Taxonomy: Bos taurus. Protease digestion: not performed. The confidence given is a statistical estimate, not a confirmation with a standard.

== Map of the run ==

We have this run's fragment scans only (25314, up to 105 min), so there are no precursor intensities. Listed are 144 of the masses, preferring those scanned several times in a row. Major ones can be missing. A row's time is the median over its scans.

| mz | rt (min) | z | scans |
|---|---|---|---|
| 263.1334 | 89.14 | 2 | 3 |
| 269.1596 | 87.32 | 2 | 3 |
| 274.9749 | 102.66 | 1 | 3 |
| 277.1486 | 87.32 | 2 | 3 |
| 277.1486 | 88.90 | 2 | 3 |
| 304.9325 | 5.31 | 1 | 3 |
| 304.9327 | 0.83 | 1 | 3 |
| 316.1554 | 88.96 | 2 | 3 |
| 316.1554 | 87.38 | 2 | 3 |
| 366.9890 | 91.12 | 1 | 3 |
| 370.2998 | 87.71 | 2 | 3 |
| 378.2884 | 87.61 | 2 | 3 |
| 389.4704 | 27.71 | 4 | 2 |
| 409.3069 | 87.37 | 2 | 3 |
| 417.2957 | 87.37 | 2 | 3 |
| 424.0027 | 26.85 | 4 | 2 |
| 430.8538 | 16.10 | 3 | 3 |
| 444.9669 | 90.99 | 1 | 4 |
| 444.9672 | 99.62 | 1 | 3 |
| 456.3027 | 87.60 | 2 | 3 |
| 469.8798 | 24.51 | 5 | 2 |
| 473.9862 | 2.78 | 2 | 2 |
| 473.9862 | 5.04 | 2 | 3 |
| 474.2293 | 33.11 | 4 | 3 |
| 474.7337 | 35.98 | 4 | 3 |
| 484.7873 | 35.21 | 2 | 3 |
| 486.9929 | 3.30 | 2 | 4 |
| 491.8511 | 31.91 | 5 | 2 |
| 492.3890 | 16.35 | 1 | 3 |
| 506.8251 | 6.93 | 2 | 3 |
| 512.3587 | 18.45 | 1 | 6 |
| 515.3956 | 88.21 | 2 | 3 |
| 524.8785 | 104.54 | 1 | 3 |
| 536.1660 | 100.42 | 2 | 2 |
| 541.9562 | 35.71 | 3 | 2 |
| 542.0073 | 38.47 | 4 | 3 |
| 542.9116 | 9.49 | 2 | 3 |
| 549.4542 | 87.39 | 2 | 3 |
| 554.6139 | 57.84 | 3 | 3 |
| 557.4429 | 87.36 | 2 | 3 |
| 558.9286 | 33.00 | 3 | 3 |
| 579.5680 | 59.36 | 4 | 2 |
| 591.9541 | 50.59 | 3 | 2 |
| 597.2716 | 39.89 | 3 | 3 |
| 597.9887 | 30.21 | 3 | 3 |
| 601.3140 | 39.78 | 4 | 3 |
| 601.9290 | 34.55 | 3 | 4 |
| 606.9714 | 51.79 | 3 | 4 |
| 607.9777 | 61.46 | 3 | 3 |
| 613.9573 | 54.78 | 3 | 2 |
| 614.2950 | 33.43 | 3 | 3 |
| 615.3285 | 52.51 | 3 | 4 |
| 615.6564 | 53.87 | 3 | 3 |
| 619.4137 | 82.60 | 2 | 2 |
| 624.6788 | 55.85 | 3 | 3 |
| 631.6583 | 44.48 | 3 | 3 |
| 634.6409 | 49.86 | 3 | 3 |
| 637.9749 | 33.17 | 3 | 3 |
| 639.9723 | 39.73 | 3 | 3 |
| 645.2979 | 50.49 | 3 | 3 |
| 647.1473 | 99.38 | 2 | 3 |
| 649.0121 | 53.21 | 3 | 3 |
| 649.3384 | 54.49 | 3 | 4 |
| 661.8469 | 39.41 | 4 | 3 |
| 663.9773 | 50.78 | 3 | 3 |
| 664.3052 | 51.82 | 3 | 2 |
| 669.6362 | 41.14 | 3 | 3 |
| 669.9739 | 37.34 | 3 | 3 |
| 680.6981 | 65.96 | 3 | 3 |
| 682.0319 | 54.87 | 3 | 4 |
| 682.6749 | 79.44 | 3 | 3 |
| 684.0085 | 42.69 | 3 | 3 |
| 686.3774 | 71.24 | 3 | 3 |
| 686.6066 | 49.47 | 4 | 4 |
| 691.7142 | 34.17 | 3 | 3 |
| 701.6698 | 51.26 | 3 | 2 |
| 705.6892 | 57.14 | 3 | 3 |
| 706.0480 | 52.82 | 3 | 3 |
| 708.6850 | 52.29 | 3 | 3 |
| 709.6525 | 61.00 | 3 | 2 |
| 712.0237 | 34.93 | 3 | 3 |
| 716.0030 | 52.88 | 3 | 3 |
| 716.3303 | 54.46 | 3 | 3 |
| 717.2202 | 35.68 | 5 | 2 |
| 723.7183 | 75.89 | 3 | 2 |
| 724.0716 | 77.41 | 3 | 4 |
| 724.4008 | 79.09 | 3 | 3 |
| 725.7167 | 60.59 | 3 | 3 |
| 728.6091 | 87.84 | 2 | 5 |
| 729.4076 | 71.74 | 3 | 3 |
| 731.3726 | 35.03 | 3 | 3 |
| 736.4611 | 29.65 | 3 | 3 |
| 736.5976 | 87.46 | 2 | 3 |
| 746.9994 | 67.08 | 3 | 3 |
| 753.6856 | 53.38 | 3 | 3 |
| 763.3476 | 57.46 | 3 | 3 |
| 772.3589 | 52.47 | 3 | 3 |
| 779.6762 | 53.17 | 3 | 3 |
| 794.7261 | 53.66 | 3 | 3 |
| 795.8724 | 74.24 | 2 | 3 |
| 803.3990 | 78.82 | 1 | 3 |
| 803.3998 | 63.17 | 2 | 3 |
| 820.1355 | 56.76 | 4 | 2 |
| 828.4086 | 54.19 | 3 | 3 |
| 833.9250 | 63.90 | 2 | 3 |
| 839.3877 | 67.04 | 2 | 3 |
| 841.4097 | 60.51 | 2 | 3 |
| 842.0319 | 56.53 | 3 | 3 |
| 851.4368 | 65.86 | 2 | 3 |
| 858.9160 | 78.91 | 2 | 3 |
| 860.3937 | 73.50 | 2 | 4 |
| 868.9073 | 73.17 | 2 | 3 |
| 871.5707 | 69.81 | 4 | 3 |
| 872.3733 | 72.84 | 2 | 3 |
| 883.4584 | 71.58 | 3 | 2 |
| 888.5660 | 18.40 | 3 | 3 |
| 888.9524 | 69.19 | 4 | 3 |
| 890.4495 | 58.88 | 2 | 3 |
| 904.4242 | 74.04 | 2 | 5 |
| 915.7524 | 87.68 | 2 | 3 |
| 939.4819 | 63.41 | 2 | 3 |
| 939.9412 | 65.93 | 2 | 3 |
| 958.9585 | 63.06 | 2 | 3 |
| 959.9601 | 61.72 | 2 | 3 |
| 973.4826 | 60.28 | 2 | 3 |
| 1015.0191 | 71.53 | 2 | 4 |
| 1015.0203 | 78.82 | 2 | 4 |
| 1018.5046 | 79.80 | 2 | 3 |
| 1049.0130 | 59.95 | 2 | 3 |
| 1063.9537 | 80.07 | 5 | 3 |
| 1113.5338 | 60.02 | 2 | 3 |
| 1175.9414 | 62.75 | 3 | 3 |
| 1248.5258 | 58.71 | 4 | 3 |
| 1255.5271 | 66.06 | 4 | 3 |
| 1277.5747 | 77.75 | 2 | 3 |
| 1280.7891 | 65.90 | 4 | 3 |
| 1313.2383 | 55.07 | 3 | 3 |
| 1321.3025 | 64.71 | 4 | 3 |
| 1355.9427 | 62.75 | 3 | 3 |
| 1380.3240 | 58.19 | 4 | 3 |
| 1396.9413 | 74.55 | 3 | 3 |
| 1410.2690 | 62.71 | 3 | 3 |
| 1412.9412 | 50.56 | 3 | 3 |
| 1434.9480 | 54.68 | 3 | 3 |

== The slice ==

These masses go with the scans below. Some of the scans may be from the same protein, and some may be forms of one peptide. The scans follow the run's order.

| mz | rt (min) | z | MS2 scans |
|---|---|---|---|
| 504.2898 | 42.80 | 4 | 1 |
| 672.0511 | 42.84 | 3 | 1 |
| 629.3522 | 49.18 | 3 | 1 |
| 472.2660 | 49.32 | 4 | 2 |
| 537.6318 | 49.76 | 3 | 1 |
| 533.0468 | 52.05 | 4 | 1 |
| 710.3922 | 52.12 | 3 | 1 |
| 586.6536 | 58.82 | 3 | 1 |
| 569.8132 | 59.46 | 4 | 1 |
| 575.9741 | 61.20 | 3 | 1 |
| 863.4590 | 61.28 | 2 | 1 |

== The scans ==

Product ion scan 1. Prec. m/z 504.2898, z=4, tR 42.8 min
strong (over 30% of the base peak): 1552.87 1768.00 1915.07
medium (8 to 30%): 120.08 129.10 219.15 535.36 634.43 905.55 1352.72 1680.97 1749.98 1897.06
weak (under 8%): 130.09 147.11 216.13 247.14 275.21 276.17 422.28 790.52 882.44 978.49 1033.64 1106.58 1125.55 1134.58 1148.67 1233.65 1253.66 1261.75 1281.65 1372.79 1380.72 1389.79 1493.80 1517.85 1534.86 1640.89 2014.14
First choice: VFSKYQLDKDGVVLFKK
Probability correct: 0.99
From: Protein disulfide-isomerase (P4HB, P05307)
Annotated peaks:
Imm-F: 120.08
y1-H2O+: 129.10
y1-NH3+: 130.09
y1+: 147.11
int. SK: 216.13
a2+: 219.15
b2+: 247.14
y2+: 275.21
int. FK: 276.17
y3+: 422.28
y4+: 535.36
y5+: 634.43
y7+: 790.52
y8+: 905.55
y9+: 1033.64
y10+: 1148.67
a11+: 1253.66
y11+: 1261.75
b11+: 1281.65
a12+: 1352.72
y12-NH3+: 1372.79
b12+: 1380.72
y13-H2O+: 1534.86
y13+: 1552.87
y14+: 1680.97
y15-H2O+: 1749.98
y15+: 1768.00
y16-H2O+: 1897.06
y16+: 1915.07
prec+: 2014.14

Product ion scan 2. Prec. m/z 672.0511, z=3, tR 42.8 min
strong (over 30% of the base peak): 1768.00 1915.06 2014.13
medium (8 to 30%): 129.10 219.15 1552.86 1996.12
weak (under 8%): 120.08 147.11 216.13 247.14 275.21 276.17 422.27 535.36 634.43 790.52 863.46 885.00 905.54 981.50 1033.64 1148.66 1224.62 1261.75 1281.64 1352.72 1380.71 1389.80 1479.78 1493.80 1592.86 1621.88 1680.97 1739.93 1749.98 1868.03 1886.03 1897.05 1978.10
Same neutral mass as scan 1, at another charge and at about the same time. Shared peaks include that scan's y8+, y9+, y10+, y11+, y13+, y14+, y15+ and y16+.
First choice: VFSKYQLDKDGVVLFKK
Probability correct: 0.99
From: Protein disulfide-isomerase (P4HB, P05307)
Annotated peaks:
Imm-F: 120.08
y1-H2O+: 129.10
y1+: 147.11
int. SK: 216.13
a2+: 219.15
b2+: 247.14
y2+: 275.21
int. FK: 276.17
y3+: 422.27
y4+: 535.36
y5+: 634.43
y7+: 790.52
y8+: 905.54
b8+: 981.50
y9+: 1033.64
y10+: 1148.66
b10+: 1224.62
y11+: 1261.75
b11+: 1281.64
a12+: 1352.72
b12+: 1380.71
y12+: 1389.80
b13+: 1479.78
y13+: 1552.86
b14+: 1592.86
y14+: 1680.97
b15+: 1739.93
y15-H2O+: 1749.98
y15+: 1768.00
b16+: 1868.03
y16-H2O+: 1897.05
y16+: 1915.06
prec+: 2014.13

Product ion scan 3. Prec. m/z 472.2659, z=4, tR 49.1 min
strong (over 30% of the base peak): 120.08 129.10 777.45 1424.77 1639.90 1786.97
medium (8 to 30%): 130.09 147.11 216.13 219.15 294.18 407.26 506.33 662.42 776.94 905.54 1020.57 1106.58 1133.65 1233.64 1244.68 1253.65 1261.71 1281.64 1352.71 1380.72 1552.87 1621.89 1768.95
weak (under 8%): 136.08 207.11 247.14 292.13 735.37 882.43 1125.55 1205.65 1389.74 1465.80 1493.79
Relative to scan 1, the neutral mass is about 128.10 Da lighter. Recurring here: that scan's b2+, b11+, b12+ and y1+. Shifted by that mass: that scan's y3+ to 294.18 (y2+ here), y4+ to 407.26 (y3+ here), y5+ to 506.33 (y4+ here), y7+ to 662.42 (y6+ here), y8+ to 777.45 (y7+ here).
First choice: VFSKYQLDKDGVVLFK
Probability correct: 0.99
From: Protein disulfide-isomerase (P4HB, P05307)
Annotated peaks:
Imm-F: 120.08
y1-H2O+: 129.10
y1-NH3+: 130.09
Imm-Y: 136.08
y1+: 147.11
int. SK: 216.13
a2+: 219.15
b2+: 247.14
int. YQ: 292.13
y2+: 294.18
y3+: 407.26
y4+: 506.33
y6+: 662.42
y13++: 776.94
y7+: 777.45
y8+: 905.54
y9+: 1020.57
y10+: 1133.65
y11-NH3+: 1244.68
a11+: 1253.65
y11+: 1261.71
b11+: 1281.64
a12+: 1352.71
b12+: 1380.72
y12+: 1424.77
y13+: 1552.87
y14-H2O+: 1621.89
y14+: 1639.90
y15-H2O+: 1768.95
y15+: 1786.97

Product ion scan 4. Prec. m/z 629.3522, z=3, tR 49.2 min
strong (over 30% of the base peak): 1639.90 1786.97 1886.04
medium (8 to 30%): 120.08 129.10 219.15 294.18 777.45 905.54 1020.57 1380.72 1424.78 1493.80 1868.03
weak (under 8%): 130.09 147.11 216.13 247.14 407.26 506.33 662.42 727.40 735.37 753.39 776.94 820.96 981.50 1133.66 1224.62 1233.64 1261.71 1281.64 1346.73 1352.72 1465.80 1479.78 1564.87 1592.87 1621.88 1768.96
Same neutral mass as scan 3, at another charge and at about the same time. The peaks in common include scan 3's y8+, y9+, y10+, y11+, y12+, y13++, y14+ and y15+.
First choice: VFSKYQLDKDGVVLFK
Probability correct: 0.99
From: Protein disulfide-isomerase (P4HB, P05307)
Annotated peaks:
Imm-F: 120.08
y1-H2O+: 129.10
y1-NH3+: 130.09
y1+: 147.11
int. SK: 216.13
a2+: 219.15
b2+: 247.14
y2+: 294.18
y3+: 407.26
y4+: 506.33
y6+: 662.42
b6+: 753.39
y13++: 776.94
y7+: 777.45
y8+: 905.54
b8+: 981.50
y9+: 1020.57
y10+: 1133.66
b10+: 1224.62
y11+: 1261.71
b11+: 1281.64
a12+: 1352.72
b12+: 1380.72
y12+: 1424.78
b13+: 1479.78
a14+: 1564.87
b14+: 1592.87
y14-H2O+: 1621.88
y14+: 1639.90
y15-H2O+: 1768.96
y15+: 1786.97
prec+: 1886.04

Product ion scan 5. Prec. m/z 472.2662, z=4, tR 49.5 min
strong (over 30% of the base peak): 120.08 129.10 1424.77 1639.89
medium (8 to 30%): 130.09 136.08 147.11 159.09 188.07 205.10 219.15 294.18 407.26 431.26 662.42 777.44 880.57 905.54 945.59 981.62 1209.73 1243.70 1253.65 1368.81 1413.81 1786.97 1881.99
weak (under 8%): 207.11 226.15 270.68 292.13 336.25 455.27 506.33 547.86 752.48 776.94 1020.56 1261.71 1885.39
Same neutral mass as scan 4, at another charge and at about the same time. Shared peaks include scan 4's y7+, y8+, y9+, y11+, y12+, y13++, y14+ and y15+.
First choice: VFSKYQLDKDGVVLFK
Probability correct: 0.99
From: Protein disulfide-isomerase (P4HB, P05307)
Annotated peaks:
Imm-F: 120.08
y1-H2O+: 129.10
y1-NH3+: 130.09
Imm-Y: 136.08
y1+: 147.11
a2+: 219.15
int. YQ: 292.13
y2+: 294.18
y3+: 407.26
y4+: 506.33
y6+: 662.42
y13++: 776.94
y7+: 777.44
y8+: 905.54
y9+: 1020.56
y11-H2O+: 1243.70
y11+: 1261.71
y12+: 1424.77
y14+: 1639.89
y15+: 1786.97

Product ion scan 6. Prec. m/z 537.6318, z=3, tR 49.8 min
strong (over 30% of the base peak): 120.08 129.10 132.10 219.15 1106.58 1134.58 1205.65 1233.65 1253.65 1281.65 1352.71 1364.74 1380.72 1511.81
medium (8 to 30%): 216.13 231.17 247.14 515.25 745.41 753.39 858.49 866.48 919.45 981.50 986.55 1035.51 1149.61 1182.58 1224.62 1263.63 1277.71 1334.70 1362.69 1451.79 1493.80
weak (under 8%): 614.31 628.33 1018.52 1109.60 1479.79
Relative to scan 3, this peptide measures about 275.16 Da lighter. Shared peaks include that scan's b2+, b11+ and b12+. Shifted by that mass: scan 3's y3+ to 132.10 (y1+ here), y4+ to 231.17 (y2+ here), y9+ to 745.41 (y7+ here), y10+ to 858.49 (y8+ here), y11+ to 986.55 (y9+ here).
First choice: VFSKYQLDKDGVVL
Probability correct: 0.99
From: Protein disulfide-isomerase (P4HB, P05307)
Annotated peaks:
Imm-F: 120.08
y1+: 132.10
int. SK: 216.13
a2+: 219.15
y2+: 231.17
b2+: 247.14
y7+: 745.41
b6+: 753.39
y8+: 858.49
b7+: 866.48
b8+: 981.50
y9+: 986.55
b9+: 1109.60
y10+: 1149.61
b10+: 1224.62
a11+: 1253.65
b11-H2O+: 1263.63
y11+: 1277.71
b11+: 1281.65
a12+: 1352.71
b12-H2O+: 1362.69
y12+: 1364.74
b12+: 1380.72
a13+: 1451.79
b13+: 1479.79
y13-H2O+: 1493.80
y13+: 1511.81

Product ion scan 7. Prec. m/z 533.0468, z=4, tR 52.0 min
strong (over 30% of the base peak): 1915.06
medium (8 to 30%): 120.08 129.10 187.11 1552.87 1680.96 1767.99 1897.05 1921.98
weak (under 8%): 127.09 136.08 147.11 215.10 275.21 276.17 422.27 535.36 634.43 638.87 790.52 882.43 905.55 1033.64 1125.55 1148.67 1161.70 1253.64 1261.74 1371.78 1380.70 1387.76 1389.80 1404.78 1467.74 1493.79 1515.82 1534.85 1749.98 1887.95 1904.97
Relative to scan 2, the neutral mass is about 115.03 Da heavier. Recurring here: scan 2's y9+, y10+, y11+, y12+, y13+, y14+, y15+ and y16+.
First choice: DVFSKYQLDKDGVVLFKK
Probability correct: 0.99
From: Protein disulfide-isomerase (P4HB, P05307)
Annotated peaks:
Imm-F: 120.08
y1-H2O+: 129.10
Imm-Y: 136.08
y1+: 147.11
a2+: 187.11
b2+: 215.10
y2+: 275.21
int. FK: 276.17
y3+: 422.27
y4+: 535.36
y5+: 634.43
y7+: 790.52
y8+: 905.55
y9+: 1033.64
y10+: 1148.67
y11+: 1261.74
y12+: 1389.80
y13-H2O+: 1534.85
y13+: 1552.87
y14+: 1680.96
y15-H2O+: 1749.98
y15+: 1767.99
y16-H2O+: 1897.05
y16+: 1915.06

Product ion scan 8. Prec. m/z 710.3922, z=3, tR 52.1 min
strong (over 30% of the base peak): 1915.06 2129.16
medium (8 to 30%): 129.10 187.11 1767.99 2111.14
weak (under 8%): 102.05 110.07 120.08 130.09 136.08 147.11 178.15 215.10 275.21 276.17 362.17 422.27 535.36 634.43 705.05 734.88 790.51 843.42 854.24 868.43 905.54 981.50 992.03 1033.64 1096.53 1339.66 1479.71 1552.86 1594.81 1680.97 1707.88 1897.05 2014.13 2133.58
Same neutral mass as scan 7, in a different charge state and at about the same time. Recurring here: that scan's y5+, y7+, y8+, y9+, y13+, y14+, y15+ and y16+.
First choice: DVFSKYQLDKDGVVLFKK
Probability correct: 0.99
From: Protein disulfide-isomerase (P4HB, P05307)
Annotated peaks:
Imm-F: 120.08
y1-H2O+: 129.10
y1-NH3+: 130.09
Imm-Y: 136.08
y1+: 147.11
a2+: 187.11
b2+: 215.10
y2+: 275.21
int. FK: 276.17
b3+: 362.17
y3+: 422.27
y4+: 535.36
y5+: 634.43
y7+: 790.51
y8+: 905.54
b8+: 981.50
b17++: 992.03
y9+: 1033.64
b9+: 1096.53
b11+: 1339.66
y13+: 1552.86
b14+: 1594.81
y14+: 1680.97
b15+: 1707.88
y15+: 1767.99
y16-H2O+: 1897.05
y16+: 1915.06
y17+: 2014.13
prec+: 2129.16

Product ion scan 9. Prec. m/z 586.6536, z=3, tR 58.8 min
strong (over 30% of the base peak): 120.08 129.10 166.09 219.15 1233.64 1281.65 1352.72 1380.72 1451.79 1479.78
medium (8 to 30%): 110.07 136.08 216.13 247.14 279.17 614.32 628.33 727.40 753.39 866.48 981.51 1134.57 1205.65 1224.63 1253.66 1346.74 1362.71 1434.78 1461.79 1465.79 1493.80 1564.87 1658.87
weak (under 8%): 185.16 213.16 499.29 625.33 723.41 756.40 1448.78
Against scan 3, the neutral mass is about 128.10 Da lighter. The peaks in common include that scan's b2+, b11+ and b12+. Moved by the same mass: scan 3's y2+ to 166.09 (y1+ here), y3+ to 279.17 (y2+ here), y15+ to 1658.87 (y14+ here).
First choice: VFSKYQLDKDGVVLF
Probability correct: 0.99
From: Protein disulfide-isomerase (P4HB, P05307)
Annotated peaks:
Imm-F: 120.08
Imm-Y: 136.08
y1+: 166.09
int. VL-CO: 185.16
int. VL: 213.16
int. SK: 216.13
a2+: 219.15
b2+: 247.14
y2+: 279.17
b5+: 625.33
b6+: 753.39
y13++: 756.40
b7+: 866.48
b8+: 981.51
b10+: 1224.63
a11+: 1253.66
b11+: 1281.65
a12+: 1352.72
b12-H2O+: 1362.71
b12+: 1380.72
a13+: 1451.79
b13-H2O+: 1461.79
b13+: 1479.78
y13-H2O+: 1493.80
y14+: 1658.87

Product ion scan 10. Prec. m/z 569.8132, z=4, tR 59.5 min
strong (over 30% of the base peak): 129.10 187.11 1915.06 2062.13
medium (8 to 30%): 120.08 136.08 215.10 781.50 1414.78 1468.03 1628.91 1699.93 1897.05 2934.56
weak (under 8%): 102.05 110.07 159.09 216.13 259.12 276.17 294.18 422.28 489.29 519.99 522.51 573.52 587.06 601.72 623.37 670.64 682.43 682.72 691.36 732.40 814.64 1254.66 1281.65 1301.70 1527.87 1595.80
Compared with scan 7, this peptide measures about 147.07 Da heavier. Recurring here: scan 7's b2+. Moved by the same mass: that scan's y1+ to 294.18 (y2+ here), y2+ to 422.28 (y3+ here), y4+ to 682.43 (y5+ here), y5+ to 781.50 (y6+ here), y13+ to 1699.93 (y14+ here).
First choice: DVFSKYQLDKDGVVLFKKF
Probability correct: 0.90
From: Protein disulfide-isomerase (P4HB, P05307)
Annotated peaks:
Imm-F: 120.08
Imm-Y: 136.08
a2+: 187.11
b2+: 215.10
int. SK: 216.13
y2-H2O+: 276.17
y2+: 294.18
y3+: 422.28
y5+: 682.43
y6+: 781.50
y14+: 1699.93
y16-H2O+: 1897.05
y16+: 1915.06
y17+: 2062.13

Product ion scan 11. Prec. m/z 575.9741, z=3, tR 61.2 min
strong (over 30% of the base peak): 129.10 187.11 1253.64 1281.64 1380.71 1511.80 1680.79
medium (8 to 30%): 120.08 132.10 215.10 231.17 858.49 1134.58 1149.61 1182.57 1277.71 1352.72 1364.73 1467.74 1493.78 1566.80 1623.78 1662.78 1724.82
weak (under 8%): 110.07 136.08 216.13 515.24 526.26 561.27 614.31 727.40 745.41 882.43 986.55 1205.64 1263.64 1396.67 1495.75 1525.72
Against scan 6, this peptide measures about 115.03 Da heavier. Shared peaks include that scan's y2+, y7+, y8+, y9+, y10+, y11+, y12+ and y13+. Shifted by that mass: that scan's b11+ to 1396.67 (b12+ here), b12+ to 1495.75 (b13+ here).
First choice: DVFSKYQLDKDGVVL
Probability correct: 0.99
From: Protein disulfide-isomerase (P4HB, P05307)
Annotated peaks:
Imm-F: 120.08
y1+: 132.10
Imm-Y: 136.08
a2+: 187.11
b2+: 215.10
int. SK: 216.13
y2+: 231.17
int. FSKY: 526.26
y7-H2O+: 727.40
y7+: 745.41
y8+: 858.49
y9+: 986.55
y10+: 1149.61
y11+: 1277.71
y12+: 1364.73
b12+: 1396.67
a13+: 1467.74
y13-H2O+: 1493.78
b13+: 1495.75
y13+: 1511.80

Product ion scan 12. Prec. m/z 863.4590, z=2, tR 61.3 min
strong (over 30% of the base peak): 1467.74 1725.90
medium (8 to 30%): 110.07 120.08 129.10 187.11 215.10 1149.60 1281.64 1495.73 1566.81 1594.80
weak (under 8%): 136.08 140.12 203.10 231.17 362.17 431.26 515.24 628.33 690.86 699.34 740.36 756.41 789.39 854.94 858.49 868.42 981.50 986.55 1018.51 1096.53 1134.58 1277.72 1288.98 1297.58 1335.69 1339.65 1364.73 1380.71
Same neutral mass as scan 11, at another charge and at about the same time. The peaks in common include scan 11's b2+, b13+, y2+, y8+, y9+, y10+, y11+ and y12+.
First choice: DVFSKYQLDKDGVVL
Probability correct: 0.99
From: Protein disulfide-isomerase (P4HB, P05307)
Annotated peaks:
Imm-F: 120.08
Imm-Y: 136.08
a2+: 187.11
b2+: 215.10
y2+: 231.17
b3+: 362.17
b6+: 740.36
y13++: 756.41
b14-NH3++: 789.39
prec-NH3++: 854.94
y8+: 858.49
b7+: 868.42
b8+: 981.50
y9+: 986.55
b9+: 1096.53
y10+: 1149.60
y11+: 1277.72
b11+: 1339.65
y12+: 1364.73
a13+: 1467.74
b13+: 1495.73
a14+: 1566.81
b14+: 1594.80
prec+: 1725.90

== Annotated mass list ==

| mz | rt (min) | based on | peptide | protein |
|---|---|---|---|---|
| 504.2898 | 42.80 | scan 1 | VFSKYQLDKDGVVLFKK | P4HB |
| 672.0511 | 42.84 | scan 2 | VFSKYQLDKDGVVLFKK | P4HB |
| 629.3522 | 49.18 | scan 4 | VFSKYQLDKDGVVLFK | P4HB |
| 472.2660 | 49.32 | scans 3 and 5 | VFSKYQLDKDGVVLFK | P4HB |
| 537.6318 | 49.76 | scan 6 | VFSKYQLDKDGVVL | P4HB |
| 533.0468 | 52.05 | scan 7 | DVFSKYQLDKDGVVLFKK | P4HB |
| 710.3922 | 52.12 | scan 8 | DVFSKYQLDKDGVVLFKK | P4HB |
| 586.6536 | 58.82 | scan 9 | VFSKYQLDKDGVVLF | P4HB |
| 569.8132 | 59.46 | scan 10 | DVFSKYQLDKDGVVLFKKF | P4HB |
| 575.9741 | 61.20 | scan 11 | DVFSKYQLDKDGVVL | P4HB |
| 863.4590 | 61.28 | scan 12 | DVFSKYQLDKDGVVL | P4HB |

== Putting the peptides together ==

- Scans 1, 2, 3, 4, 5, 6, 7, 8, 9, 10, 11 and 12: 7 peptides of Protein disulfide-isomerase (P4HB, P05307). These scans cover residues 193-211 of its 510 residues.